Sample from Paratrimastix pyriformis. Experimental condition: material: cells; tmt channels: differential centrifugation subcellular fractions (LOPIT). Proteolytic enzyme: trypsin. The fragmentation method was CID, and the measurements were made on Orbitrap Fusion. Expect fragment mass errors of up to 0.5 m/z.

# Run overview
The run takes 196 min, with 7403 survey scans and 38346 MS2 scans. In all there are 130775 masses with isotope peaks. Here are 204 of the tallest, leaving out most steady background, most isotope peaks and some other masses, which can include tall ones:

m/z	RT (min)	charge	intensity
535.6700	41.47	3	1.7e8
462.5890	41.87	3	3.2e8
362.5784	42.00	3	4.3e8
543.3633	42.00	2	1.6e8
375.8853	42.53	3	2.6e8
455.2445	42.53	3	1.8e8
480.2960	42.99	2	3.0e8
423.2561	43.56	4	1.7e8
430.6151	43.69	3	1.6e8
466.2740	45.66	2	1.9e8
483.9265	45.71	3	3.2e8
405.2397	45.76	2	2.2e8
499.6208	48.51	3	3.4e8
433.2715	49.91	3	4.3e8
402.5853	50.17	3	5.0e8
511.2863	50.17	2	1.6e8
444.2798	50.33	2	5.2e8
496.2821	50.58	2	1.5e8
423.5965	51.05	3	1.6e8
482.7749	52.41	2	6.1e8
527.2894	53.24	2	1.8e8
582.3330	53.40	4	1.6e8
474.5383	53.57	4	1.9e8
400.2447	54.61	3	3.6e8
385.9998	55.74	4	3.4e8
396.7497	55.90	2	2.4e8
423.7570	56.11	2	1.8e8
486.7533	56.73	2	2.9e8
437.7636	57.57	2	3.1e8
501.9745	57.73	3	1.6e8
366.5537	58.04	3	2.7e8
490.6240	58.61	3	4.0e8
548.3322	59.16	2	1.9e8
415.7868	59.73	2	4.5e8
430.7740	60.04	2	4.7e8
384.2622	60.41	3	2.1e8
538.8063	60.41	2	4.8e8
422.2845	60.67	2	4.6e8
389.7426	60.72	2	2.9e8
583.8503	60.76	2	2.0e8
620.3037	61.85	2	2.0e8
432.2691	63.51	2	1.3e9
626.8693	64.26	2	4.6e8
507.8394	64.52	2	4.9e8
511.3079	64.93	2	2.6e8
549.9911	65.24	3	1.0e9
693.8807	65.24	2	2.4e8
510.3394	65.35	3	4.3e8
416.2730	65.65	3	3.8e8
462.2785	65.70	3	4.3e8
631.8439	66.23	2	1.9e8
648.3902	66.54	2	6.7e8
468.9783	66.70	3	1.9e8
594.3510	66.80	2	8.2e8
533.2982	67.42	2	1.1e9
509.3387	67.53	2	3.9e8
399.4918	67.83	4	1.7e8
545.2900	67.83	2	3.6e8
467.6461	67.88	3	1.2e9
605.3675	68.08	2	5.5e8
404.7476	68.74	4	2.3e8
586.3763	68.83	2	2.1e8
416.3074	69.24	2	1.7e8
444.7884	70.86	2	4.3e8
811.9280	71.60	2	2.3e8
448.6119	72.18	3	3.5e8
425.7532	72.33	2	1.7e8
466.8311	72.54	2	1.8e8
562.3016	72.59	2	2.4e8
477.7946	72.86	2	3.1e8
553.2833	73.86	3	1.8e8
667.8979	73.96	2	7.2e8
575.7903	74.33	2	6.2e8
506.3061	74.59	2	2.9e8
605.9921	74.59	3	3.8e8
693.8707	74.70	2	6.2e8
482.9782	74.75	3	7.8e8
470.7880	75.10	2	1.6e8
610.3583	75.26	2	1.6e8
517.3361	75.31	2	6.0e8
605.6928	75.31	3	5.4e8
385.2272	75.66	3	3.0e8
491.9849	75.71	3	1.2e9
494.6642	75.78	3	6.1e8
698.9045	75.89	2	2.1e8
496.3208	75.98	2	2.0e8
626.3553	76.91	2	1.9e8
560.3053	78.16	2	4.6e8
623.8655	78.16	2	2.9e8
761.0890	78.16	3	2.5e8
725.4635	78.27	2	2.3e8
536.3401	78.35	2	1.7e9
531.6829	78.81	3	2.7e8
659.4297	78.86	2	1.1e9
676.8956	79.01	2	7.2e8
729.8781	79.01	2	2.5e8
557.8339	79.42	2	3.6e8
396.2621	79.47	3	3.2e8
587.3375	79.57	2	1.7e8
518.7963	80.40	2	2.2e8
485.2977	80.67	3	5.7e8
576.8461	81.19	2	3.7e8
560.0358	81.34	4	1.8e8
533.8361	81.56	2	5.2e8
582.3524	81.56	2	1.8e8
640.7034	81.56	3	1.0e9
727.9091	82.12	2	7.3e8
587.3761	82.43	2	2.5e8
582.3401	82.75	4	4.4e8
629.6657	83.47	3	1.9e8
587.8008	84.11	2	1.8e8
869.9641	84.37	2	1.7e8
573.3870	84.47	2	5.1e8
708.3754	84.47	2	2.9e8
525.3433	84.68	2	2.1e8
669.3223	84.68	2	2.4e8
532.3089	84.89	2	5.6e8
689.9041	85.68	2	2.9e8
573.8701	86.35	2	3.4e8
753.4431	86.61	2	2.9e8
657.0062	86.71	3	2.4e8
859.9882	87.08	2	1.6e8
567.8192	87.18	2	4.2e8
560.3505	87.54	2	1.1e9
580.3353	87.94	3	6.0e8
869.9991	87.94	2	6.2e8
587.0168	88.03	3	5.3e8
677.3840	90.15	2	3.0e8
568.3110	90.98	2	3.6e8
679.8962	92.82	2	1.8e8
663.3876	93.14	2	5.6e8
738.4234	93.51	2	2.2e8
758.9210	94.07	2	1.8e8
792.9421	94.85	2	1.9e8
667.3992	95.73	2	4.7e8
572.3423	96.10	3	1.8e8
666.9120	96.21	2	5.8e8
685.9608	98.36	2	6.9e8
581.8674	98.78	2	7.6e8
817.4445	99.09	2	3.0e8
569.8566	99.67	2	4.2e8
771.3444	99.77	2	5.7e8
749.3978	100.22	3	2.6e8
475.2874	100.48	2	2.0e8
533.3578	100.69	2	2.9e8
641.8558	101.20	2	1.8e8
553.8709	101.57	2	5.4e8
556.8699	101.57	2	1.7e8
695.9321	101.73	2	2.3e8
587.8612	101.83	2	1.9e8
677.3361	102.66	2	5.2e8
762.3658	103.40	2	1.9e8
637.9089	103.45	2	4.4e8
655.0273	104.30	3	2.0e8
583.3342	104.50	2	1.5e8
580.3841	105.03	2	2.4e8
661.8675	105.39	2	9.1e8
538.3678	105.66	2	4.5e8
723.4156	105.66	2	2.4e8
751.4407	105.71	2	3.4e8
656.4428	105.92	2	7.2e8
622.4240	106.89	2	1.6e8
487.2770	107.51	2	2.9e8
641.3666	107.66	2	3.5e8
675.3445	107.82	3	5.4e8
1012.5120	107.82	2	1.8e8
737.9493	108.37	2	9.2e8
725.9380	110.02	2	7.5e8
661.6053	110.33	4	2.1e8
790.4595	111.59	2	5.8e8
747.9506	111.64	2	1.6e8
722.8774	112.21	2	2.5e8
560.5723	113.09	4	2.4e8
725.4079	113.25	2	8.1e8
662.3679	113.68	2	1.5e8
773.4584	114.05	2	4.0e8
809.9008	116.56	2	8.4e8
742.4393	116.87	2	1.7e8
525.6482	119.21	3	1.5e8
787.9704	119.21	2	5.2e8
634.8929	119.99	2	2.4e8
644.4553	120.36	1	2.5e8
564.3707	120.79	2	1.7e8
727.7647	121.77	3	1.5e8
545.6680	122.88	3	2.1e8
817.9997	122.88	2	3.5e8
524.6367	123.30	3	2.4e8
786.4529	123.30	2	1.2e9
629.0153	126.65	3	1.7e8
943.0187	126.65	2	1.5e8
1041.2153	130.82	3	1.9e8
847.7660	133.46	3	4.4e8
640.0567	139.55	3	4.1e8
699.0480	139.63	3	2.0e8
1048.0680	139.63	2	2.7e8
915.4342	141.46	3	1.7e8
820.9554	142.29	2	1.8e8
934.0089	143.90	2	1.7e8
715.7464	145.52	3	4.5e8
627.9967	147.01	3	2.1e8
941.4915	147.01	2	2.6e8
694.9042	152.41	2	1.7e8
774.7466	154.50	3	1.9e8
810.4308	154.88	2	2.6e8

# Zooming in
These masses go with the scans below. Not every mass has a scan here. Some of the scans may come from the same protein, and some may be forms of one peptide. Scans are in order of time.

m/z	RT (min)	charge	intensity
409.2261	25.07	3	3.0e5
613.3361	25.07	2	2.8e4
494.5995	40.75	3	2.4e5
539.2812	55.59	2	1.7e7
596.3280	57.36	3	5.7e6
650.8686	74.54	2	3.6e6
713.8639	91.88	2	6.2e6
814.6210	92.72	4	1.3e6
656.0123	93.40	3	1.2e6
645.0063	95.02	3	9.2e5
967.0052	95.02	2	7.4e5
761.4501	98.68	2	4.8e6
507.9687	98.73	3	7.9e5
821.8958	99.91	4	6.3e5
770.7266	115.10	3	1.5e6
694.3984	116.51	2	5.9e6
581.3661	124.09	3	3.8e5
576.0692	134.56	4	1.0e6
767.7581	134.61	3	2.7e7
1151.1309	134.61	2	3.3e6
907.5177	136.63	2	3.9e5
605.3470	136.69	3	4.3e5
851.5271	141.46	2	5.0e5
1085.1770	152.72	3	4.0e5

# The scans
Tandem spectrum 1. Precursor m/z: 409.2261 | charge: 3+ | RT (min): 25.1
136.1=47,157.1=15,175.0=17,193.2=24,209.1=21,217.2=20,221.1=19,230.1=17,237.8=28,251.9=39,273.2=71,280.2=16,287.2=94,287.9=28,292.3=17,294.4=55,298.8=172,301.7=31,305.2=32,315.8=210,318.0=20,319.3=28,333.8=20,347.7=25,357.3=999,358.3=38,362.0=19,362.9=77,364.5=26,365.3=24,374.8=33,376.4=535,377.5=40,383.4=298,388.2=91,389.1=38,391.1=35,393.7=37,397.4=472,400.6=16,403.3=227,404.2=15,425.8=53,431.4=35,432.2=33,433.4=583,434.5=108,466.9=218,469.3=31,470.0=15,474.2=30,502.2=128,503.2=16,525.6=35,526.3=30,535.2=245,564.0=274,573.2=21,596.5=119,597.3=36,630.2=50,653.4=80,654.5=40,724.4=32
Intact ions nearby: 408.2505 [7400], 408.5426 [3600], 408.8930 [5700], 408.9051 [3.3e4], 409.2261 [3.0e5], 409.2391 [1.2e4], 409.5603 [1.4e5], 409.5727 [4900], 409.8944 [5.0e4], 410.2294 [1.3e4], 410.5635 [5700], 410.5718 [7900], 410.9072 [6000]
Candidate sequences:
- VGHAHAGYGK(tmt)	very strong, 99%
Source protein: Synapsin IIb (PAPYR_168, A0ABQ8UXV6)
Interpreted peaks:
136.1=47 immonium Y,157.1=15 ?,175.0=17 ?,193.2=24 ?,209.1=21 ?,217.2=20 ?,221.1=19 ?,230.1=17 ?,237.8=28 ?,251.9=39 b5 2+,273.2=71 ?,280.2=16 ?,287.2=94 b6 2+,287.9=28 ?,292.3=17 ?,294.4=55 ?,298.8=172 y3 2+,301.7=31 ?,305.2=32 ?,315.8=210 b7 2+,318.0=20 ?,319.3=28 ?,333.8=20 ?,347.7=25 ?,357.3=999 y8 3+,358.3=38 ?,362.0=19 ?,362.9=77 y5 2+,364.5=26 ?,365.3=24 ?,374.8=33 ?,376.4=535 y1,377.5=40 y1 isotope,383.4=298 ?,388.2=91 b8-H2O 2+,389.1=38 ?,391.1=35 ?,393.7=37 ?,397.4=472 b8 2+,400.6=16 ?,403.3=227 precursor-H2O 3+,404.2=15 ?,425.8=53 b9 2+,431.4=35 y6 2+,432.2=33 ?,433.4=583 y2,434.5=108 y2 isotope,466.9=218 y7 2+,469.3=31 ?,470.0=15 ?,474.2=30 ?,502.2=128 b5,503.2=16 b5 isotope,525.6=35 ?,526.3=30 ?,535.2=245 y8 2+,564.0=274 y9 2+,573.2=21 b6,596.5=119 y3,597.3=36 y3 isotope,630.2=50 ?,653.4=80 y4,654.5=40 y4 isotope,724.4=32 y5

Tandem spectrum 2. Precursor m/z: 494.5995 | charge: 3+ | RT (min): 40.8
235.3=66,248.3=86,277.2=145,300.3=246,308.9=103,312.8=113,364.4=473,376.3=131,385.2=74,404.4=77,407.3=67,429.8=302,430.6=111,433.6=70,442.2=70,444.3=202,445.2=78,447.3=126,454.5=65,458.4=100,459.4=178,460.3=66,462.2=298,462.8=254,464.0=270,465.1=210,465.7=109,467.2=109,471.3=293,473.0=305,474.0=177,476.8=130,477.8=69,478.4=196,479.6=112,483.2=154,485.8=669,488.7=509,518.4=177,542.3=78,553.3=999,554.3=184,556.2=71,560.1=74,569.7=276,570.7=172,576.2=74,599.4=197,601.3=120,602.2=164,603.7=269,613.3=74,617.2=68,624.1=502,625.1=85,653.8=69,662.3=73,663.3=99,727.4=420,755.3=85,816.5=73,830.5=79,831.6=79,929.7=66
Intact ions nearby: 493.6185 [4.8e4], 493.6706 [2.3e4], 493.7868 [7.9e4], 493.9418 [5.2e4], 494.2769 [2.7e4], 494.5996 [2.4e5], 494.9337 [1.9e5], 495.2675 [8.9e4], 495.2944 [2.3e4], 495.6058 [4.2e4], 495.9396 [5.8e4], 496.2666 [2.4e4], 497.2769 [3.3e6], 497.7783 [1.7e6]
Candidate sequences:
- (tmt)-VAAQQMAPSHGR	strong, 90%
Source protein: Uncharacterized protein (PAPYR_3617, A0ABQ8UM23)
Interpreted peaks:
235.3=66 ?,248.3=86 ?,277.2=145 y5 2+,300.3=246 ?,308.9=103 ?,312.8=113 y6 2+,364.4=473 b5 2+,376.3=131 ?,385.2=74 ?,404.4=77 ?,407.3=67 ?,429.8=302 b6 2+,430.6=111 ?,433.6=70 ?,442.2=70 y8 2+,444.3=202 ?,445.2=78 ?,447.3=126 ?,454.5=65 ?,458.4=100 ?,459.4=178 ?,460.3=66 ?,462.2=298 ?,462.8=254 ?,464.0=270 ?,465.1=210 ?,465.7=109 b7 2+,467.2=109 ?,471.3=293 b3,473.0=305 ?,474.0=177 ?,476.8=130 ?,477.8=69 ?,478.4=196 ?,479.6=112 ?,483.2=154 ?,485.8=669 ?,488.7=509 precursor-H2O 3+,518.4=177 ?,542.3=78 ?,553.3=999 y5,554.3=184 y5 isotope,556.2=71 ?,560.1=74 ?,569.7=276 ?,570.7=172 ?,576.2=74 ?,599.4=197 b4,601.3=120 ?,602.2=164 ?,603.7=269 ?,613.3=74 ?,617.2=68 ?,624.1=502 y6,625.1=85 y6 isotope,653.8=69 ?,662.3=73 ?,663.3=99 ?,727.4=420 b5,755.3=85 y7,816.5=73 ?,830.5=79 ?,831.6=79 ?,929.7=66 ?

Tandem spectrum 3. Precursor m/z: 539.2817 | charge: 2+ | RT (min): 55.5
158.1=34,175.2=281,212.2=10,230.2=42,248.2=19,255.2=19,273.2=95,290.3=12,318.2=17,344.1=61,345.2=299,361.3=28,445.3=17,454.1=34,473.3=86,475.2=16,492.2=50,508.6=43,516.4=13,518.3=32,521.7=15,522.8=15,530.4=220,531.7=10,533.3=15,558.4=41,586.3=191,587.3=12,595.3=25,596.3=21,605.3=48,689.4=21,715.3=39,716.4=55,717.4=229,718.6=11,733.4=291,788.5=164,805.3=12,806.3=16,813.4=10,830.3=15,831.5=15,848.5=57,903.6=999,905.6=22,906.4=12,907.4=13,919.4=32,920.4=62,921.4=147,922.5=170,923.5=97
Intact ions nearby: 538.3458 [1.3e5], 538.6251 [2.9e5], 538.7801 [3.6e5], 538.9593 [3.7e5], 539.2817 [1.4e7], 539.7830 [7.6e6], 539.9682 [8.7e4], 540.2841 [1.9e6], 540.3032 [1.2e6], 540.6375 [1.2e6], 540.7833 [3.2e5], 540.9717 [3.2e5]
Candidate sequences:
- (tmt)-DQLMADR	very strong, 99%
Source protein: Glucosamine-6-phosphate deaminase (PAPYR_5649, A0ABQ8UHG3)
Interpreted peaks:
158.1=34 y1-NH3,175.2=281 y1,212.2=10 ?,230.2=42 ?,248.2=19 ?,255.2=19 ?,273.2=95 y2-NH3,290.3=12 ?,318.2=17 ?,344.1=61 y3-NH3,345.2=299 b1,361.3=28 y3,445.3=17 ?,454.1=34 ?,473.3=86 b2,475.2=16 ?,492.2=50 y4,508.6=43 ?,516.4=13 ?,518.3=32 ?,521.7=15 ?,522.8=15 ?,530.4=220 precursor-H2O 2+,531.7=10 ?,533.3=15 ?,558.4=41 a3,586.3=191 b3,587.3=12 ?,595.3=25 ?,596.3=21 ?,605.3=48 y5,689.4=21 a4,715.3=39 y6-H2O,716.4=55 y6-NH3,717.4=229 b4,718.6=11 ?,733.4=291 y6,788.5=164 b5,805.3=12 ?,806.3=16 ?,813.4=10 ?,830.3=15 ?,831.5=15 ?,848.5=57 ?,903.6=999 b6,905.6=22 ?,906.4=12 ?,907.4=13 ?,919.4=32 ?,920.4=62 ?,921.4=147 ?,922.5=170 ?,923.5=97 ?

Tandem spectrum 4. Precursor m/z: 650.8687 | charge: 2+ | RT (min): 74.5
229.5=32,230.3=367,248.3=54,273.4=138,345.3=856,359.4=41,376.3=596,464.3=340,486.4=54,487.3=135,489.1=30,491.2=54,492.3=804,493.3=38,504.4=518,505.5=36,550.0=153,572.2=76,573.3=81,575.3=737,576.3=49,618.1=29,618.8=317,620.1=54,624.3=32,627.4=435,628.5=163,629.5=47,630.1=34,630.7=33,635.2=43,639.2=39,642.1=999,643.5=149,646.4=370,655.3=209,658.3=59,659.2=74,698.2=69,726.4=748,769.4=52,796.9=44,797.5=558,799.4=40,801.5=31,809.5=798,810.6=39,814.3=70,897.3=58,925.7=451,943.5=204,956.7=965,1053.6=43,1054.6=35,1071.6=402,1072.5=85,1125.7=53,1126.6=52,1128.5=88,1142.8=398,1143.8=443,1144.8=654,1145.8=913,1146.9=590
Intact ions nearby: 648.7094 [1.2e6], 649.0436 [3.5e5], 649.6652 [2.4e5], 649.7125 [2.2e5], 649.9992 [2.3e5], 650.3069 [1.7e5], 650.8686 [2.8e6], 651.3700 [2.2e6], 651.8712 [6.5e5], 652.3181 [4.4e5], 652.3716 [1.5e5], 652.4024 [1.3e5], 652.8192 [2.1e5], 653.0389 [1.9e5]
Candidate sequences:
- (tmt)-DFYAAQK(tmt)	very strong, 99%
Source protein: SSS sodium solute transporter (PAPYR_6955, A0ABQ8UI54)
Interpreted peaks:
229.5=32 ?,230.3=367 ?,248.3=54 ?,273.4=138 ?,345.3=856 b1,359.4=41 ?,376.3=596 y1,464.3=340 a2,486.4=54 y2-H2O,487.3=135 y2-NH3,489.1=30 ?,491.2=54 ?,492.3=804 b2,493.3=38 b2 isotope,504.4=518 y2,505.5=36 y2 isotope,550.0=153 ?,572.2=76 ?,573.3=81 ?,575.3=737 y3,576.3=49 y3 isotope,618.1=29 ?,618.8=317 ?,620.1=54 ?,624.3=32 ?,627.4=435 a3,628.5=163 ?,629.5=47 ?,630.1=34 ?,630.7=33 ?,635.2=43 ?,639.2=39 ?,642.1=999 precursor-H2O 2+,643.5=149 ?,646.4=370 y4,655.3=209 b3,658.3=59 ?,659.2=74 ?,698.2=69 ?,726.4=748 b4,769.4=52 ?,796.9=44 ?,797.5=558 b5,799.4=40 ?,801.5=31 ?,809.5=798 y5,810.6=39 y5 isotope,814.3=70 ?,897.3=58 ?,925.7=451 ?,943.5=204 ?,956.7=965 y6,1053.6=43 ?,1054.6=35 ?,1071.6=402 ?,1072.5=85 ?,1125.7=53 ?,1126.6=52 ?,1128.5=88 ?,1142.8=398 ?,1143.8=443 ?,1144.8=654 ?,1145.8=913 ?,1146.9=590 ?

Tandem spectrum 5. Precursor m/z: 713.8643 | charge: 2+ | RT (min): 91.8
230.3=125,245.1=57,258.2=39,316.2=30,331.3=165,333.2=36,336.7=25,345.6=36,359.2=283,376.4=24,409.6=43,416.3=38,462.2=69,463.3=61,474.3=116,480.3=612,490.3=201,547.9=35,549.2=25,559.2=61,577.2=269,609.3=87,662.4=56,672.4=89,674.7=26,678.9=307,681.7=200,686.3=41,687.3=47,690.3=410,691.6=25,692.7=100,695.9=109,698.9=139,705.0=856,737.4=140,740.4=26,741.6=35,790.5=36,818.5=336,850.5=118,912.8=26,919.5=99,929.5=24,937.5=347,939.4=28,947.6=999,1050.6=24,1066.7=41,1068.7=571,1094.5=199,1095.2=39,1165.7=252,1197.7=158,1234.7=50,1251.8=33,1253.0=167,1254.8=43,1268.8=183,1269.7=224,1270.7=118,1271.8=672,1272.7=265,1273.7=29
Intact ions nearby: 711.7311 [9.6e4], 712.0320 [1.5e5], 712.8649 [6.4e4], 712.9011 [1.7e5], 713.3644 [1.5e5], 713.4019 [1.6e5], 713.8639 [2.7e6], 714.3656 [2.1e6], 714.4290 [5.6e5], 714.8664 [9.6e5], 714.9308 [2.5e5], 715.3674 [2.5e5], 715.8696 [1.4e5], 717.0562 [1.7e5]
Candidate sequences:
- (tmt)-EMSIQEFASR	very strong, 99%
Source protein: Glucosamine-6-phosphate deaminase (PAPYR_5649, A0ABQ8UHG3)
Interpreted peaks:
230.3=125 ?,245.1=57 y2-NH3,258.2=39 ?,316.2=30 y3-NH3,331.3=165 a1,333.2=36 y3,336.7=25 ?,345.6=36 ?,359.2=283 b1,376.4=24 ?,409.6=43 ?,416.3=38 ?,462.2=69 ?,463.3=61 ?,474.3=116 ?,480.3=612 y4,490.3=201 b2,547.9=35 ?,549.2=25 a3,559.2=61 b3-H2O,577.2=269 b3,609.3=87 y5,662.4=56 a4,672.4=89 b4-H2O,674.7=26 ?,678.9=307 ?,681.7=200 ?,686.3=41 ?,687.3=47 ?,690.3=410 b4,691.6=25 ?,692.7=100 ?,695.9=109 ?,698.9=139 ?,705.0=856 precursor-H2O 2+,737.4=140 y6,740.4=26 ?,741.6=35 ?,790.5=36 a5,818.5=336 b5,850.5=118 y7,912.8=26 ?,919.5=99 y8-H2O or a6,929.5=24 b6-H2O,937.5=347 y8,939.4=28 ?,947.6=999 b6,1050.6=24 y9-H2O,1066.7=41 ?,1068.7=571 y9,1094.5=199 b7,1095.2=39 ?,1165.7=252 b8,1197.7=158 ?,1234.7=50 b9-H2O,1251.8=33 ?,1253.0=167 ?,1254.8=43 ?,1268.8=183 ?,1269.7=224 ?,1270.7=118 ?,1271.8=672 ?,1272.7=265 ?,1273.7=29 ?

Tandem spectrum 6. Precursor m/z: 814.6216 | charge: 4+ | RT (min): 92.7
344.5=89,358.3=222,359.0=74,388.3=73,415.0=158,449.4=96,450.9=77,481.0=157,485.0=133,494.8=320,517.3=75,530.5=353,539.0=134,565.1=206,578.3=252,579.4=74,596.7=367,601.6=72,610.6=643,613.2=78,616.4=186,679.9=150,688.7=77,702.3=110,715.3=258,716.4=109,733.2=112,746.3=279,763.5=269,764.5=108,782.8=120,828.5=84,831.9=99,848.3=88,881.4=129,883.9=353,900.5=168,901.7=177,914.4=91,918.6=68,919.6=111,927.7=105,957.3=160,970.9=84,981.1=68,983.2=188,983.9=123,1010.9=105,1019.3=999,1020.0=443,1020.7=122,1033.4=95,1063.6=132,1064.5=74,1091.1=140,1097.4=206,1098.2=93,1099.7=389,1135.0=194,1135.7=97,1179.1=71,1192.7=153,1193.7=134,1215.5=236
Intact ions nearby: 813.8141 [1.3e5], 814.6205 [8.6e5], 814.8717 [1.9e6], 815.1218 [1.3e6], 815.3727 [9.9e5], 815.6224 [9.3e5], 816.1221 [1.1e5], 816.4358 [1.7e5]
Candidate sequences:
- (tmt)-NYAHLC(cam)AC(cam)PSC(cam)SDAQVEYHFVEAAAR	very strong, 99%
Source protein: Glucosamine-6-phosphate deaminase (PAPYR_5649, A0ABQ8UHG3)
Interpreted peaks:
344.5=89 ?,358.3=222 b4 2+,359.0=74 ?,388.3=73 y4,415.0=158 b5 2+,449.4=96 ?,450.9=77 y8 2+,481.0=157 ?,485.0=133 ?,494.8=320 b6 2+,517.3=75 y5,530.5=353 b7 2+,539.0=134 ?,565.1=206 ?,578.3=252 b3,579.4=74 b3 isotope,596.7=367 ?,601.6=72 ?,610.6=643 b8 2+,613.2=78 ?,616.4=186 y6,679.9=150 ?,688.7=77 ?,702.3=110 ?,715.3=258 b4,716.4=109 b4 isotope,733.2=112 ?,746.3=279 ?,763.5=269 y7,764.5=108 y7 isotope,782.8=120 ?,828.5=84 b5,831.9=99 ?,848.3=88 ?,881.4=129 ?,883.9=353 b13 2+,900.5=168 y8,901.7=177 ?,914.4=91 ?,918.6=68 ?,919.6=111 ?,927.7=105 ?,957.3=160 ?,970.9=84 ?,981.1=68 ?,983.2=188 b15 2+,983.9=123 ?,1010.9=105 ?,1019.3=999 y18 2+,1020.0=443 ?,1020.7=122 ?,1033.4=95 ?,1063.6=132 y9,1064.5=74 y9 isotope,1091.1=140 ?,1097.4=206 b17 2+,1098.2=93 ?,1099.7=389 ?,1135.0=194 ?,1135.7=97 ?,1179.1=71 ?,1192.7=153 y10,1193.7=134 y10 isotope,1215.5=236 ?

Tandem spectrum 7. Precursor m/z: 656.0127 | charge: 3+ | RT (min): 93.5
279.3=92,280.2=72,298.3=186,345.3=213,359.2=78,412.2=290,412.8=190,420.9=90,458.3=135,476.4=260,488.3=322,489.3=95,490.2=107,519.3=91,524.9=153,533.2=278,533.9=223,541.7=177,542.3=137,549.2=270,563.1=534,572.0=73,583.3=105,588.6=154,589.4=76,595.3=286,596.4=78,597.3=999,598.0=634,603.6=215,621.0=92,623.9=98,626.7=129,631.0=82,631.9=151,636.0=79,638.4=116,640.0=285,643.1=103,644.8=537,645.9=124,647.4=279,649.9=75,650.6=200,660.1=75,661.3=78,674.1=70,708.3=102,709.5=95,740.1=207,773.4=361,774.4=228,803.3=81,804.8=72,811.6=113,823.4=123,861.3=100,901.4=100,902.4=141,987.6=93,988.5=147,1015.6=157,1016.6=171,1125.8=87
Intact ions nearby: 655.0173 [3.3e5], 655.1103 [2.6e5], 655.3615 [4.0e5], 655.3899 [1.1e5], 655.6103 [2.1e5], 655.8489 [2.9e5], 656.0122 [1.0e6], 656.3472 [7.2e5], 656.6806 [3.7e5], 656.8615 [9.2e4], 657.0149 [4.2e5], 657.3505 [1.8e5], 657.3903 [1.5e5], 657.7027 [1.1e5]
Candidate sequences:
- (tmt)-DLHLDQNQIGDELAR	very strong, 99%
Source protein: Uncharacterized protein (PAPYR_8991, A0ABQ8U9H2)
Interpreted peaks:
279.3=92 ?,280.2=72 ?,298.3=186 b3 2+,345.3=213 b1,359.2=78 y3,412.2=290 ?,412.8=190 ?,420.9=90 ?,458.3=135 b2,476.4=260 b6 2+,488.3=322 y4,489.3=95 y4 isotope,490.2=107 ?,519.3=91 ?,524.9=153 ?,533.2=278 b7 2+,533.9=223 ?,541.7=177 ?,542.3=137 ?,549.2=270 ?,563.1=534 ?,572.0=73 ?,583.3=105 ?,588.6=154 ?,589.4=76 ?,595.3=286 ?,596.4=78 ?,597.3=999 b8 2+,598.0=634 ?,603.6=215 ?,621.0=92 ?,623.9=98 ?,626.7=129 ?,631.0=82 ?,631.9=151 ?,636.0=79 ?,638.4=116 ?,640.0=285 ?,643.1=103 ?,644.8=537 b9-H2O 2+,645.9=124 ?,647.4=279 ?,649.9=75 ?,650.6=200 ?,660.1=75 ?,661.3=78 ?,674.1=70 ?,708.3=102 ?,709.5=95 ?,740.1=207 b11 2+,773.4=361 y7,774.4=228 y7 isotope,803.3=81 ?,804.8=72 ?,811.6=113 y14 2+,823.4=123 b5,861.3=100 b13 2+,901.4=100 ?,902.4=141 ?,987.6=93 ?,988.5=147 ?,1015.6=157 y9,1016.6=171 ?,1125.8=87 ?

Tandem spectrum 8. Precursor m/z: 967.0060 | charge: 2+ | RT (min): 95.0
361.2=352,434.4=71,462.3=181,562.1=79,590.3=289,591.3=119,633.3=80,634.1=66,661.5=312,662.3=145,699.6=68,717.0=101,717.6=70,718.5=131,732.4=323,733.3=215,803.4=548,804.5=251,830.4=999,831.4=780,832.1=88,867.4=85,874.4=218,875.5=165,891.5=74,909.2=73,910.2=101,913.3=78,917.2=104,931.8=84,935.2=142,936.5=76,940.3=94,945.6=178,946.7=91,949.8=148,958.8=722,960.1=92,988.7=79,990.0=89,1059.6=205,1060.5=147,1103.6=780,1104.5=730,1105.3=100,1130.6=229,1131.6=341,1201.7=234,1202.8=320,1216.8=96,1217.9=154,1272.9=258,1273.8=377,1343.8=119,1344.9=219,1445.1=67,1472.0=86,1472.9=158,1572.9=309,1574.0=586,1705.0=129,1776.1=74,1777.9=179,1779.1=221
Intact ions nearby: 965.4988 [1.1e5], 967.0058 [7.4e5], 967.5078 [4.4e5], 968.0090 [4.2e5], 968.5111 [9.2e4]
Candidate sequences:
- (tmt)-MTQAAAANDLGGIEVSR	very strong, 99%
Source protein: Glucosamine-6-phosphate deaminase (PAPYR_5649, A0ABQ8UHG3)
Interpreted peaks:
361.2=352 y3 or b1,434.4=71 a2,462.3=181 b2,562.1=79 ?,590.3=289 b3,591.3=119 b3 isotope,633.3=80 a4,634.1=66 ?,661.5=312 b4,662.3=145 b4 isotope,699.6=68 y7-H2O,717.0=101 ?,717.6=70 y7,718.5=131 ?,732.4=323 b5,733.3=215 ?,803.4=548 b6,804.5=251 b6 isotope,830.4=999 y8,831.4=780 ?,832.1=88 ?,867.4=85 ?,874.4=218 b7,875.5=165 ?,891.5=74 ?,909.2=73 ?,910.2=101 ?,913.3=78 ?,917.2=104 ?,931.8=84 ?,935.2=142 ?,936.5=76 ?,940.3=94 ?,945.6=178 y9,946.7=91 y9 isotope,949.8=148 ?,958.8=722 ?,960.1=92 ?,988.7=79 b8,990.0=89 ?,1059.6=205 y10,1060.5=147 y10 isotope,1103.6=780 b9,1104.5=730 ?,1105.3=100 ?,1130.6=229 y11,1131.6=341 ?,1201.7=234 y12,1202.8=320 ?,1216.8=96 b10,1217.9=154 ?,1272.9=258 y13,1273.8=377 b11,1343.8=119 y14,1344.9=219 ?,1445.1=67 ?,1472.0=86 y15,1472.9=158 ?,1572.9=309 y16,1574.0=586 ?,1705.0=129 ?,1776.1=74 ?,1777.9=179 ?,1779.1=221 ?

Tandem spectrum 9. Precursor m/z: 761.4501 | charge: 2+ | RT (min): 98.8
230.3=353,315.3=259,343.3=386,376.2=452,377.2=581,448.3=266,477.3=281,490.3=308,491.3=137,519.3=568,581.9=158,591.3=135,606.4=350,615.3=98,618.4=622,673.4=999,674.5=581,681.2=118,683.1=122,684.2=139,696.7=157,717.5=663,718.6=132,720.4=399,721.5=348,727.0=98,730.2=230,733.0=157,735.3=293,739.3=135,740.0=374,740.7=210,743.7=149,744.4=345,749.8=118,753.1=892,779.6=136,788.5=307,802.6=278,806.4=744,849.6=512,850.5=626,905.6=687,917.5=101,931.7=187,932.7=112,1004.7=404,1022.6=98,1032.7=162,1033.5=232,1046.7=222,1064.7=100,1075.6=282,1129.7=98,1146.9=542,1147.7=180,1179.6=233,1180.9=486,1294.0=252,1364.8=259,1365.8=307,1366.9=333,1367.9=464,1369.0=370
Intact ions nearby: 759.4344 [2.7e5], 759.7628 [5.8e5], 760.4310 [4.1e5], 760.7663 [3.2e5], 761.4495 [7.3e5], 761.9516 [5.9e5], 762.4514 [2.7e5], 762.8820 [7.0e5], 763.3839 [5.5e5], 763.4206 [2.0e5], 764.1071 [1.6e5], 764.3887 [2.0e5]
Candidate sequences:
- (tmt)-IFTEEPTVK(tmt)	very strong, 99%
Source protein: Glucosamine-6-phosphate deaminase (PAPYR_5649, A0ABQ8UHG3)
Interpreted peaks:
230.3=353 ?,315.3=259 a1,343.3=386 b1,376.2=452 y1,377.2=581 ?,448.3=266 ?,477.3=281 ?,490.3=308 b2,491.3=137 b2 isotope,519.3=568 ?,581.9=158 ?,591.3=135 b3,606.4=350 ?,615.3=98 ?,618.4=622 ?,673.4=999 y4,674.5=581 y4 isotope,681.2=118 ?,683.1=122 ?,684.2=139 ?,696.7=157 ?,717.5=663 ?,718.6=132 ?,720.4=399 b4,721.5=348 ?,727.0=98 ?,730.2=230 ?,733.0=157 ?,735.3=293 ?,739.3=135 ?,740.0=374 ?,740.7=210 ?,743.7=149 ?,744.4=345 ?,749.8=118 ?,753.1=892 ?,779.6=136 ?,788.5=307 ?,802.6=278 y5,806.4=744 ?,849.6=512 b5,850.5=626 ?,905.6=687 ?,917.5=101 ?,931.7=187 y6,932.7=112 y6 isotope,1004.7=404 ?,1022.6=98 ?,1032.7=162 y7,1033.5=232 ?,1046.7=222 ?,1064.7=100 ?,1075.6=282 ?,1129.7=98 ?,1146.9=542 ?,1147.7=180 ?,1179.6=233 y8,1180.9=486 ?,1294.0=252 ?,1364.8=259 ?,1365.8=307 ?,1366.9=333 ?,1367.9=464 ?,1369.0=370 ?

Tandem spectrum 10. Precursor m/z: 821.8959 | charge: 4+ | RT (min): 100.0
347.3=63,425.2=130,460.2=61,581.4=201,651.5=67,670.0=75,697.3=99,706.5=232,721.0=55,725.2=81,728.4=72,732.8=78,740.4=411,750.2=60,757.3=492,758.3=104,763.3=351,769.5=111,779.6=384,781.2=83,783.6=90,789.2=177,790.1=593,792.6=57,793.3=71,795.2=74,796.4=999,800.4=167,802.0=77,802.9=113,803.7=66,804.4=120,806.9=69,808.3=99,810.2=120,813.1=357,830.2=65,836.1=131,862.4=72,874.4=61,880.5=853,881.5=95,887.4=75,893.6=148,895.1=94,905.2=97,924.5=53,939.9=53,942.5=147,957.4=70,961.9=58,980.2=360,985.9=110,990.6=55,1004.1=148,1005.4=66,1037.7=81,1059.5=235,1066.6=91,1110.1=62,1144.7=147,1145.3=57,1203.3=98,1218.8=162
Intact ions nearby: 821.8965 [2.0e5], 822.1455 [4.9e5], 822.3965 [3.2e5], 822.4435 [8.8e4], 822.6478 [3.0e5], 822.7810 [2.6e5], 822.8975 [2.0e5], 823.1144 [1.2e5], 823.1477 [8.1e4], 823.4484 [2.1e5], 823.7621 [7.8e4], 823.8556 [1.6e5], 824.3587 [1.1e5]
Candidate sequences:
- (tmt)-HLNATNDHNFATC(cam)TSGFTSVTN(deam)GFLATR	strong, 90%
Source protein: Glucosamine-6-phosphate deaminase (PAPYR_5649, A0ABQ8UHG3)
Interpreted peaks:
347.3=63 y3,425.2=130 ?,460.2=61 y4,581.4=201 ?,651.5=67 ?,670.0=75 ?,697.3=99 b10 2+,706.5=232 ?,721.0=55 y14-H2O 2+,725.2=81 ?,728.4=72 ?,732.8=78 ?,740.4=411 b18 3+,750.2=60 ?,757.3=492 ?,758.3=104 ?,763.3=351 ?,769.5=111 b19 3+,779.6=384 y7,781.2=83 ?,783.6=90 b12 2+,789.2=177 ?,790.1=593 ?,792.6=57 ?,793.3=71 ?,795.2=74 ?,796.4=999 ?,800.4=167 ?,802.0=77 ?,802.9=113 ?,803.7=66 ?,804.4=120 ?,806.9=69 ?,808.3=99 ?,810.2=120 ?,813.1=357 ?,830.2=65 ?,836.1=131 ?,862.4=72 ?,874.4=61 ?,880.5=853 y8 or b6,881.5=95 ?,887.4=75 ?,893.6=148 b23 3+,895.1=94 ?,905.2=97 b14-H2O 2+,924.5=53 ?,939.9=53 ?,942.5=147 b24 3+,957.4=70 b15 2+,961.9=58 ?,980.2=360 b25 3+,985.9=110 b16 2+,990.6=55 ?,1004.1=148 b26 3+,1005.4=66 ?,1037.7=81 b27 3+,1059.5=235 b17 2+,1066.6=91 y10,1110.1=62 b18 2+,1144.7=147 b19-H2O 2+,1145.3=57 ?,1203.3=98 y22 2+ or b20 2+,1218.8=162 ?

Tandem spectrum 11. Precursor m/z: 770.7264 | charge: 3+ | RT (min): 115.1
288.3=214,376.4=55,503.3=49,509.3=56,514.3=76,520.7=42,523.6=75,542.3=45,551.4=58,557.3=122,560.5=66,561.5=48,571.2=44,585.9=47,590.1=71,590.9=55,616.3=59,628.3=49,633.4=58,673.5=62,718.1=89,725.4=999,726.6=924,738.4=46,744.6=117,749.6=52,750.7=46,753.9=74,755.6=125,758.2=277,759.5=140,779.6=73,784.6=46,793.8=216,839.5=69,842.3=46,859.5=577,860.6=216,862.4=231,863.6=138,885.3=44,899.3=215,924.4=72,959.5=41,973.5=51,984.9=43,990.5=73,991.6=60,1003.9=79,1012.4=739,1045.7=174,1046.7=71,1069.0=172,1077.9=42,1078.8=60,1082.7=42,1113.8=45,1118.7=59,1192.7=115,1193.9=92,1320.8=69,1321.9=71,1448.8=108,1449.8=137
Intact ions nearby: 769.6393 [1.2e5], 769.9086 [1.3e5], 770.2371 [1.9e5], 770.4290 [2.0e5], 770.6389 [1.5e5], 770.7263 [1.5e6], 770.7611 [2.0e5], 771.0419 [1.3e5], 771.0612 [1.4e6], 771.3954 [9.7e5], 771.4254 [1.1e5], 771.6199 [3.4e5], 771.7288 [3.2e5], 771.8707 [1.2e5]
Candidate sequences:
- (tmt)-IC(cam)LGADWFQQHPNPEIR	very strong, 99%
Source protein: Glucosamine-6-phosphate deaminase (PAPYR_5649, A0ABQ8UHG3)
Interpreted peaks:
288.3=214 y2,376.4=55 ?,503.3=49 b2,509.3=56 ?,514.3=76 y4,520.7=42 ?,523.6=75 ?,542.3=45 ?,551.4=58 ?,557.3=122 ?,560.5=66 ?,561.5=48 ?,571.2=44 ?,585.9=47 ?,590.1=71 ?,590.9=55 ?,616.3=59 b3,628.3=49 y5,633.4=58 y10 2+,673.5=62 b4,718.1=89 ?,725.4=999 y6,726.6=924 ?,738.4=46 ?,744.6=117 b5,749.6=52 ?,750.7=46 ?,753.9=74 ?,755.6=125 ?,758.2=277 ?,759.5=140 ?,779.6=73 ?,784.6=46 ?,793.8=216 b11 2+,839.5=69 ?,842.3=46 b12 2+,859.5=577 b6,860.6=216 b6 isotope,862.4=231 y7,863.6=138 y7 isotope,885.3=44 ?,899.3=215 b13 2+,924.4=72 ?,959.5=41 ?,973.5=51 ?,984.9=43 y16 2+,990.5=73 y8,991.6=60 ?,1003.9=79 ?,1012.4=739 b15 2+,1045.7=174 b7,1046.7=71 b7 isotope,1069.0=172 b16 2+,1077.9=42 ?,1078.8=60 ?,1082.7=42 ?,1113.8=45 ?,1118.7=59 y9,1192.7=115 b8,1193.9=92 b8 isotope,1320.8=69 b9,1321.9=71 b9 isotope,1448.8=108 b10,1449.8=137 ?

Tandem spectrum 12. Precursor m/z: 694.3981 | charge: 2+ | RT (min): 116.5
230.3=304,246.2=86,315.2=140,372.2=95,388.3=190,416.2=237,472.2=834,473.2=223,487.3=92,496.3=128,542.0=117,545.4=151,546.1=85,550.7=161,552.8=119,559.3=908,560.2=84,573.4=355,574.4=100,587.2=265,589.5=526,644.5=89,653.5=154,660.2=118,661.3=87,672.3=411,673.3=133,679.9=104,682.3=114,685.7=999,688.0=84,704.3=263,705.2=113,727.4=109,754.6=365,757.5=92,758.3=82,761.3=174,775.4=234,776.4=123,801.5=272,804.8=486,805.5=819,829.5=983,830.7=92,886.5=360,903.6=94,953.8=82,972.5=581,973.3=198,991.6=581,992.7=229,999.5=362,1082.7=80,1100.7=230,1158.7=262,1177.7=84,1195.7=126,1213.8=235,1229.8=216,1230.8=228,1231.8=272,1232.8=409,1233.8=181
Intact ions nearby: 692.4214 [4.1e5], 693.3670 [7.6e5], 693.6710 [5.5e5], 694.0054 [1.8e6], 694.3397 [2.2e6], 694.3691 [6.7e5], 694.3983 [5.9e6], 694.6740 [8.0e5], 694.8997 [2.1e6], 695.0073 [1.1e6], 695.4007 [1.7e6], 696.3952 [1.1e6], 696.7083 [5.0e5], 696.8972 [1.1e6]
Candidate sequences:
- (tmt)-WGNLEGITLR	very strong, 99%
Source protein: SSS sodium solute transporter (PAPYR_6955, A0ABQ8UI54)
Interpreted peaks:
230.3=304 ?,246.2=86 ?,315.2=140 ?,372.2=95 y3-NH3,388.3=190 a1,416.2=237 b1,472.2=834 ?,473.2=223 ?,487.3=92 ?,496.3=128 ?,542.0=117 ?,545.4=151 ?,546.1=85 ?,550.7=161 ?,552.8=119 ?,559.3=908 y5 or a3,560.2=84 ?,573.4=355 ?,574.4=100 ?,587.2=265 b3,589.5=526 ?,644.5=89 ?,653.5=154 ?,660.2=118 ?,661.3=87 ?,672.3=411 ?,673.3=133 ?,679.9=104 ?,682.3=114 b4-H2O,685.7=999 precursor-H2O 2+,688.0=84 ?,704.3=263 ?,705.2=113 ?,727.4=109 ?,754.6=365 ?,757.5=92 ?,758.3=82 ?,761.3=174 ?,775.4=234 ?,776.4=123 ?,801.5=272 y7,804.8=486 ?,805.5=819 ?,829.5=983 b5,830.7=92 b5 isotope,886.5=360 b6,903.6=94 ?,953.8=82 ?,972.5=581 y9,973.3=198 ?,991.6=581 ?,992.7=229 ?,999.5=362 b7,1082.7=80 b8-H2O,1100.7=230 b8,1158.7=262 ?,1177.7=84 ?,1195.7=126 b9-H2O,1213.8=235 b9,1229.8=216 ?,1230.8=228 ?,1231.8=272 ?,1232.8=409 ?,1233.8=181 ?

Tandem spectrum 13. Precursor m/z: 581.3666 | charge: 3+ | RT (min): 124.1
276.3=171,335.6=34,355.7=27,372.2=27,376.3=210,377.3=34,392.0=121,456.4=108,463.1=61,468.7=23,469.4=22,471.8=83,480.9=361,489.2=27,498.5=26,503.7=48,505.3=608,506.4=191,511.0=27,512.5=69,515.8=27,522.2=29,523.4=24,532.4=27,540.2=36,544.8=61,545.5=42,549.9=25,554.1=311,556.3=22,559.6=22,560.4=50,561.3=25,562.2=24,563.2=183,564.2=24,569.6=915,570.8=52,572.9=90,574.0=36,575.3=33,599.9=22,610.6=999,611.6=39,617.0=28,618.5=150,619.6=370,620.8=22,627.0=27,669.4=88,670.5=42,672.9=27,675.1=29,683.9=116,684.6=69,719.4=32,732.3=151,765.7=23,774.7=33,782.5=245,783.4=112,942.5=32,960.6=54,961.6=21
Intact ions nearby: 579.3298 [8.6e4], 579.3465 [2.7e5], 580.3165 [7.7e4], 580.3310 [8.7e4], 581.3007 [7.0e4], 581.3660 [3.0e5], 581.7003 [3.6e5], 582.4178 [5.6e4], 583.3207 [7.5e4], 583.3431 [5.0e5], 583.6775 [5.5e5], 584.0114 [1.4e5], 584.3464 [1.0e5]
Candidate sequences:
- (tmt)-ILAAALPGSTLEK(tmt)	very strong, 99%
Source protein: Uncharacterized protein (PAPYR_8991, A0ABQ8U9H2)
Interpreted peaks:
276.3=171 ?,335.6=34 ?,355.7=27 ?,372.2=27 ?,376.3=210 y1,377.3=34 y1 isotope,392.0=121 b6 2+,456.4=108 b2,463.1=61 ?,468.7=23 ?,469.4=22 ?,471.8=83 y7-H2O 2+,480.9=361 y7 2+,489.2=27 ?,498.5=26 ?,503.7=48 ?,505.3=608 y2,506.4=191 y2 isotope,511.0=27 ?,512.5=69 ?,515.8=27 ?,522.2=29 ?,523.4=24 ?,532.4=27 ?,540.2=36 ?,544.8=61 ?,545.5=42 ?,549.9=25 ?,554.1=311 b10-H2O 2+,556.3=22 ?,559.6=22 ?,560.4=50 ?,561.3=25 ?,562.2=24 ?,563.2=183 b10 2+,564.2=24 ?,569.6=915 ?,570.8=52 ?,572.9=90 y9 2+,574.0=36 ?,575.3=33 ?,599.9=22 ?,610.6=999 b11-H2O 2+,611.6=39 ?,617.0=28 ?,618.5=150 y3,619.6=370 b11 2+,620.8=22 ?,627.0=27 ?,669.4=88 b5,670.5=42 b5 isotope,672.9=27 ?,675.1=29 ?,683.9=116 b12 2+,684.6=69 ?,719.4=32 y4,732.3=151 ?,765.7=23 ?,774.7=33 ?,782.5=245 b6,783.4=112 b6 isotope,942.5=32 ?,960.6=54 y7,961.6=21 y7 isotope

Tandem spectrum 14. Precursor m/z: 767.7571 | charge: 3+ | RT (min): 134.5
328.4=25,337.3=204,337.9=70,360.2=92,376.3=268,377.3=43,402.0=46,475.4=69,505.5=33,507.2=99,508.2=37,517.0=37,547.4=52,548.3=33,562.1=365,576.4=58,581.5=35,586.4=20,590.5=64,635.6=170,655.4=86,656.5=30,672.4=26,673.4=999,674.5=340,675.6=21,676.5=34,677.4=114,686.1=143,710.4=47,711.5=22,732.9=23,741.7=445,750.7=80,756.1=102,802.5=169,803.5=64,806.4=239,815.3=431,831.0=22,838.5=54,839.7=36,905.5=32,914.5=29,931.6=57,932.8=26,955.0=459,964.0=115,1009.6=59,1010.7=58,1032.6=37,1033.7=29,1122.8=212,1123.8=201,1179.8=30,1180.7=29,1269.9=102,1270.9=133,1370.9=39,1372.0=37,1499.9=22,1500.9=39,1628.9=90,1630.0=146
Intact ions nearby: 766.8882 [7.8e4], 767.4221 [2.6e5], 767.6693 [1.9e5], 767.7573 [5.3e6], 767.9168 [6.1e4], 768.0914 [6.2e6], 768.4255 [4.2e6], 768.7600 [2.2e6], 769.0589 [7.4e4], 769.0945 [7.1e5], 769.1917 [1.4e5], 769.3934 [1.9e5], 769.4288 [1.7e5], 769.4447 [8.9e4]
Against scan 9, the neutral mass is about 779.36 Da heavier. Shared peaks include scan 9's y1, y4, y5, y6, y7 and y8. Shifted by that mass: that scan's b1 to 1122.8 (b8 here), b2 to 1269.9 (b9 here), b3 to 1370.9 (b10 here), b4 to 1499.9 (b11 here), b5 to 1628.9 (b12 here).
Candidate sequences:
- (tmt)-LGFYQGNIFTEEPTVK(tmt)	very strong, 99%
Source protein: Glucosamine-6-phosphate deaminase (PAPYR_5649, A0ABQ8UHG3)
Interpreted peaks:
328.4=25 ?,337.3=204 y4 2+,337.9=70 ?,360.2=92 ?,376.3=268 y1,377.3=43 y1 isotope,402.0=46 y5 2+,475.4=69 y2,505.5=33 ?,507.2=99 ?,508.2=37 ?,517.0=37 y7 2+,547.4=52 b3,548.3=33 ?,562.1=365 b8 2+,576.4=58 y3,581.5=35 y8-H2O 2+,586.4=20 ?,590.5=64 y8 2+,635.6=170 b9 2+,655.4=86 y4-H2O,656.5=30 ?,672.4=26 ?,673.4=999 y4,674.5=340 y4 isotope,675.6=21 ?,676.5=34 ?,677.4=114 ?,686.1=143 b10 2+,710.4=47 b4,711.5=22 b4 isotope,732.9=23 ?,741.7=445 b11-H2O 2+,750.7=80 b11 2+,756.1=102 ?,802.5=169 y5,803.5=64 y5 isotope,806.4=239 ?,815.3=431 b12 2+,831.0=22 ?,838.5=54 b5,839.7=36 b5 isotope,905.5=32 ?,914.5=29 ?,931.6=57 y6,932.8=26 y6 isotope,955.0=459 ?,964.0=115 b15 2+,1009.6=59 b7,1010.7=58 ?,1032.6=37 y7,1033.7=29 y7 isotope,1122.8=212 b8,1123.8=201 ?,1179.8=30 y8,1180.7=29 ?,1269.9=102 b9,1270.9=133 ?,1370.9=39 b10,1372.0=37 b10 isotope,1499.9=22 b11,1500.9=39 ?,1628.9=90 b12,1630.0=146 ?

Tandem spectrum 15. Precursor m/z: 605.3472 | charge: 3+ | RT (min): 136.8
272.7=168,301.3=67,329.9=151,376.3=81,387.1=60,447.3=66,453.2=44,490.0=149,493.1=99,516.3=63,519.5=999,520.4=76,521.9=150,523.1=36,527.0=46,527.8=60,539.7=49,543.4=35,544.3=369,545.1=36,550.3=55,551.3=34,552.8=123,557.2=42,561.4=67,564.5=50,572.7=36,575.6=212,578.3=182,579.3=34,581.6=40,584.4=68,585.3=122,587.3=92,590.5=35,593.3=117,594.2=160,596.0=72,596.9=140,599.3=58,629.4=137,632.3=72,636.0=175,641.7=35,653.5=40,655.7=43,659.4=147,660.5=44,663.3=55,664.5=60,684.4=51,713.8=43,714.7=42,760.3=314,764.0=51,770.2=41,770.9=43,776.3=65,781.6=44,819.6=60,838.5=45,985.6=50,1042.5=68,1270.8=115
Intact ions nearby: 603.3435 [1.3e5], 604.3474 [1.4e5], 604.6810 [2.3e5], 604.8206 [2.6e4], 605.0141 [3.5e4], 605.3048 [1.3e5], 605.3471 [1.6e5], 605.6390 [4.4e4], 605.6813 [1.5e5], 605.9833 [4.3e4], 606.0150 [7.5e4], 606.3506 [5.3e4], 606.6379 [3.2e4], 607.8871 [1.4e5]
Candidate sequences:
- (tmt)-FYIQGFGLDPAK(tmt)	very strong, 99%
Source protein: Glucosamine-6-phosphate deaminase (PAPYR_5649, A0ABQ8UHG3)
Interpreted peaks:
272.7=168 y3 2+,301.3=67 ?,329.9=151 ?,376.3=81 y1,387.1=60 ?,447.3=66 y2,453.2=44 ?,490.0=149 ?,493.1=99 b6 2+,516.3=63 ?,519.5=999 ?,520.4=76 ?,521.9=150 b7 2+,523.1=36 ?,527.0=46 ?,527.8=60 ?,539.7=49 ?,543.4=35 ?,544.3=369 y3,545.1=36 ?,550.3=55 ?,551.3=34 ?,552.8=123 ?,557.2=42 ?,561.4=67 ?,564.5=50 ?,572.7=36 ?,575.6=212 ?,578.3=182 b8 2+,579.3=34 ?,581.6=40 ?,584.4=68 ?,585.3=122 ?,587.3=92 ?,590.5=35 ?,593.3=117 ?,594.2=160 ?,596.0=72 ?,596.9=140 ?,599.3=58 ?,629.4=137 y10-NH3 2+ or y10-H2O 2+,632.3=72 ?,636.0=175 b9 2+,641.7=35 ?,653.5=40 b3,655.7=43 ?,659.4=147 y4,660.5=44 y4 isotope,663.3=55 ?,664.5=60 ?,684.4=51 b10 2+,713.8=43 ?,714.7=42 ?,760.3=314 ?,764.0=51 ?,770.2=41 ?,770.9=43 ?,776.3=65 ?,781.6=44 b4,819.6=60 ?,838.5=45 b5,985.6=50 b6,1042.5=68 b7,1270.8=115 ?

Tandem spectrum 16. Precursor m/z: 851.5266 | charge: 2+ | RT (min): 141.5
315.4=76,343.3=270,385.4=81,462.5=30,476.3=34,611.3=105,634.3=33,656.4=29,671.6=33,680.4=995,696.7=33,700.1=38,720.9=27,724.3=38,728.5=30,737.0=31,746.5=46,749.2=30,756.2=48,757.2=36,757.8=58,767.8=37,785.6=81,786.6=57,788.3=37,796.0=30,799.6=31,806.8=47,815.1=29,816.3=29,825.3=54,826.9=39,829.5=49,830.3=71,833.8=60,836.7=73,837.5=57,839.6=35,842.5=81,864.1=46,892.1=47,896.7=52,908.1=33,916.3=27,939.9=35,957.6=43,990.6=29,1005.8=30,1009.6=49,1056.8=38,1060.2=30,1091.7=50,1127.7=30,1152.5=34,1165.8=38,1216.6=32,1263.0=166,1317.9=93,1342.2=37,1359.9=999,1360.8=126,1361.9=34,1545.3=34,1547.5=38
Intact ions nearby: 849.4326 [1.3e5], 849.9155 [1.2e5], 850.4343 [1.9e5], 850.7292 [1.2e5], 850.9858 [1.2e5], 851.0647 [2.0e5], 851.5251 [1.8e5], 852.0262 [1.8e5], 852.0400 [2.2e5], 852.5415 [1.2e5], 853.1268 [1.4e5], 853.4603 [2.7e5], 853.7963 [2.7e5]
Candidate sequences:
- (tmt)-LPPGVLATLPEPLR	very strong, 99%
Source protein: Uncharacterized protein (PAPYR_3617, A0ABQ8UM23)
Interpreted peaks:
315.4=76 a1,343.3=270 b1,385.4=81 y3,462.5=30 ?,476.3=34 ?,611.3=105 y5,634.3=33 ?,656.4=29 ?,671.6=33 ?,680.4=995 y13 2+,696.7=33 ?,700.1=38 ?,720.9=27 ?,724.3=38 ?,728.5=30 ?,737.0=31 ?,746.5=46 ?,749.2=30 ?,756.2=48 ?,757.2=36 ?,757.8=58 ?,767.8=37 ?,785.6=81 ?,786.6=57 ?,788.3=37 ?,796.0=30 ?,799.6=31 ?,806.8=47 b6,815.1=29 ?,816.3=29 ?,825.3=54 ?,826.9=39 ?,829.5=49 ?,830.3=71 ?,833.8=60 ?,836.7=73 ?,837.5=57 ?,839.6=35 ?,842.5=81 precursor-H2O 2+,864.1=46 ?,892.1=47 ?,896.7=52 y8,908.1=33 ?,916.3=27 ?,939.9=35 ?,957.6=43 ?,990.6=29 ?,1005.8=30 ?,1009.6=49 y9,1056.8=38 ?,1060.2=30 ?,1091.7=50 ?,1127.7=30 ?,1152.5=34 ?,1165.8=38 y11,1216.6=32 ?,1263.0=166 y12,1317.9=93 b11,1342.2=37 ?,1359.9=999 y13,1360.8=126 y13 isotope,1361.9=34 ?,1545.3=34 ?,1547.5=38 ?

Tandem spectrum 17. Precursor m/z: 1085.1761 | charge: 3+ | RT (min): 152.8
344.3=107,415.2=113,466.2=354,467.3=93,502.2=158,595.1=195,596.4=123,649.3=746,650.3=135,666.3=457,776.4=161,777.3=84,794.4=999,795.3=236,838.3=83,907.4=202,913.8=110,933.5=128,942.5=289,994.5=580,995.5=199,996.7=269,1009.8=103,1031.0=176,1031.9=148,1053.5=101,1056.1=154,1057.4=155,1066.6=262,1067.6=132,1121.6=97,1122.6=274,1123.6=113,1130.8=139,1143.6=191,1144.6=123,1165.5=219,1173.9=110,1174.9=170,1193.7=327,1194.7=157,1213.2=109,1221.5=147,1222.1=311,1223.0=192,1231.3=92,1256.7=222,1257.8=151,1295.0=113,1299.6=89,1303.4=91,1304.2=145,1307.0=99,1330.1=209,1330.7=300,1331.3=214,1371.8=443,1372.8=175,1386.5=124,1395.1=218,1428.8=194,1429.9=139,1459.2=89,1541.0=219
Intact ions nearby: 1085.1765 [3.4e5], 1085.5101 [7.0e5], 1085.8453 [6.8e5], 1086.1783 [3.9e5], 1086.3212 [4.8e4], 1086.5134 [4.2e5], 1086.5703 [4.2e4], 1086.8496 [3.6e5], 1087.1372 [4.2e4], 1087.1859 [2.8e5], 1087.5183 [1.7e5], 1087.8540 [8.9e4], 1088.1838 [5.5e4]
Candidate sequences:
- (tmt)-NASFPSYM(ox)LDGPFC(cam)DLAQSIQAEQYR	very strong, 99%
Source protein: Glucosamine-6-phosphate deaminase (PAPYR_5649, A0ABQ8UHG3)
Interpreted peaks:
344.3=107 b1,415.2=113 b2,466.2=354 y3,467.3=93 y3 isotope,502.2=158 b3,595.1=195 y4,596.4=123 ?,649.3=746 b4,650.3=135 b4 isotope,666.3=457 y5,776.4=161 y6-H2O,777.3=84 y6-H2O isotope,794.4=999 y6,795.3=236 y6 isotope,838.3=83 ?,907.4=202 y7,913.8=110 y15 2+,933.5=128 ?,942.5=289 ?,994.5=580 y8,995.5=199 y8 isotope,996.7=269 b7,1009.8=103 ?,1031.0=176 b16 2+,1031.9=148 ?,1053.5=101 ?,1056.1=154 y18 2+,1057.4=155 ?,1066.6=262 b17 2+,1067.6=132 ?,1121.6=97 ?,1122.6=274 y9,1123.6=113 y9 isotope,1130.8=139 b18 2+,1143.6=191 b8,1144.6=123 b8 isotope,1165.5=219 ?,1173.9=110 b19 2+,1174.9=170 ?,1193.7=327 y10,1194.7=157 y10 isotope,1213.2=109 ?,1221.5=147 ?,1222.1=311 ?,1223.0=192 ?,1231.3=92 ?,1256.7=222 b9,1257.8=151 b9 isotope,1295.0=113 ?,1299.6=89 ?,1303.4=91 y22 2+,1304.2=145 ?,1307.0=99 ?,1330.1=209 b22 2+,1330.7=300 ?,1331.3=214 ?,1371.8=443 b10,1372.8=175 b10 isotope,1386.5=124 ?,1395.1=218 b23 2+,1428.8=194 b11,1429.9=139 b11 isotope,1459.2=89 ?,1541.0=219 ?

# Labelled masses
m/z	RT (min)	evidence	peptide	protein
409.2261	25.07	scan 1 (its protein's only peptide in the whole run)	VGHAHAGYGK(tmt)	Synapsin IIb (A0ABQ8UXV6) (rests on one peptide)
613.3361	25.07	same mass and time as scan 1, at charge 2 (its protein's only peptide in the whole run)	VGHAHAGYGK(tmt)	Synapsin IIb (A0ABQ8UXV6) (rests on one peptide)
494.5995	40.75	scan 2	(tmt)-VAAQQMAPSHGR	Uncharacterized protein (A0ABQ8UM23)
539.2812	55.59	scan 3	(tmt)-DQLMADR	Glucosamine-6-phosphate deaminase (A0ABQ8UHG3)
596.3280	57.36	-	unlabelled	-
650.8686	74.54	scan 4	(tmt)-DFYAAQK(tmt)	SSS sodium solute transporter (A0ABQ8UI54)
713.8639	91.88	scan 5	(tmt)-EMSIQEFASR	Glucosamine-6-phosphate deaminase (A0ABQ8UHG3)
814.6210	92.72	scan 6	(tmt)-NYAHLC(cam)AC(cam)PSC(cam)SDAQVEYHFVEAAAR	Glucosamine-6-phosphate deaminase (A0ABQ8UHG3)
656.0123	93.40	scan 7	(tmt)-DLHLDQNQIGDELAR	Uncharacterized protein (A0ABQ8U9H2)
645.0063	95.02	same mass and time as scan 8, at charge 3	(tmt)-MTQAAAANDLGGIEVSR	Glucosamine-6-phosphate deaminase (A0ABQ8UHG3)
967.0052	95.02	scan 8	(tmt)-MTQAAAANDLGGIEVSR	Glucosamine-6-phosphate deaminase (A0ABQ8UHG3)
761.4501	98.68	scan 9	(tmt)-IFTEEPTVK(tmt)	Glucosamine-6-phosphate deaminase (A0ABQ8UHG3)
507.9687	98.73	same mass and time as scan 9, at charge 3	(tmt)-IFTEEPTVK(tmt)	Glucosamine-6-phosphate deaminase (A0ABQ8UHG3)
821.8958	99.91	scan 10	(tmt)-HLNATNDHNFATC(cam)TSGFTSVTN(deam)GFLATR	Glucosamine-6-phosphate deaminase (A0ABQ8UHG3)
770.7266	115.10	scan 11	(tmt)-IC(cam)LGADWFQQHPNPEIR	Glucosamine-6-phosphate deaminase (A0ABQ8UHG3)
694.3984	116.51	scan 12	(tmt)-WGNLEGITLR	SSS sodium solute transporter (A0ABQ8UI54)
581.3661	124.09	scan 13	(tmt)-ILAAALPGSTLEK(tmt)	Uncharacterized protein (A0ABQ8U9H2)
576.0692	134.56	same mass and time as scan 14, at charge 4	(tmt)-LGFYQGNIFTEEPTVK(tmt)	Glucosamine-6-phosphate deaminase (A0ABQ8UHG3)
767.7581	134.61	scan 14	(tmt)-LGFYQGNIFTEEPTVK(tmt)	Glucosamine-6-phosphate deaminase (A0ABQ8UHG3)
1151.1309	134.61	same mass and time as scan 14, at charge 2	(tmt)-LGFYQGNIFTEEPTVK(tmt)	Glucosamine-6-phosphate deaminase (A0ABQ8UHG3)
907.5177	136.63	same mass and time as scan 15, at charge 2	(tmt)-FYIQGFGLDPAK(tmt)	Glucosamine-6-phosphate deaminase (A0ABQ8UHG3)
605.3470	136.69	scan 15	(tmt)-FYIQGFGLDPAK(tmt)	Glucosamine-6-phosphate deaminase (A0ABQ8UHG3)
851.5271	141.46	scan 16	(tmt)-LPPGVLATLPEPLR	Uncharacterized protein (A0ABQ8UM23)
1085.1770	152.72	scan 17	(tmt)-NASFPSYM(ox)LDGPFC(cam)DLAQSIQAEQYR	Glucosamine-6-phosphate deaminase (A0ABQ8UHG3)

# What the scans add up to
- Scans 2 and 16: 2 peptides of Uncharacterized protein (PAPYR_3617, A0ABQ8UM23). These scans cover residues 283-296 and 477-488 of its 1016 residues.
- Scans 3, 5, 6, 8, 9, 10, 11, 14, 15 and 17: 10 peptides of Glucosamine-6-phosphate deaminase (PAPYR_5649, A0ABQ8UHG3). These scans cover residues 129-140, 249-265, 338-363, 374-380, 441-468, 631-646, 747-772, 776-792 and 802-811 of its 822 residues.
- Scans 4 and 12: 2 peptides of SSS sodium solute transporter (PAPYR_6955, A0ABQ8UI54). These scans cover residues 309-315 and 323-332 of its 459 residues.
- Scans 7 and 13: 2 peptides of Uncharacterized protein (PAPYR_8991, A0ABQ8U9H2). These scans cover residues 163-175 and 203-217 of its 309 residues.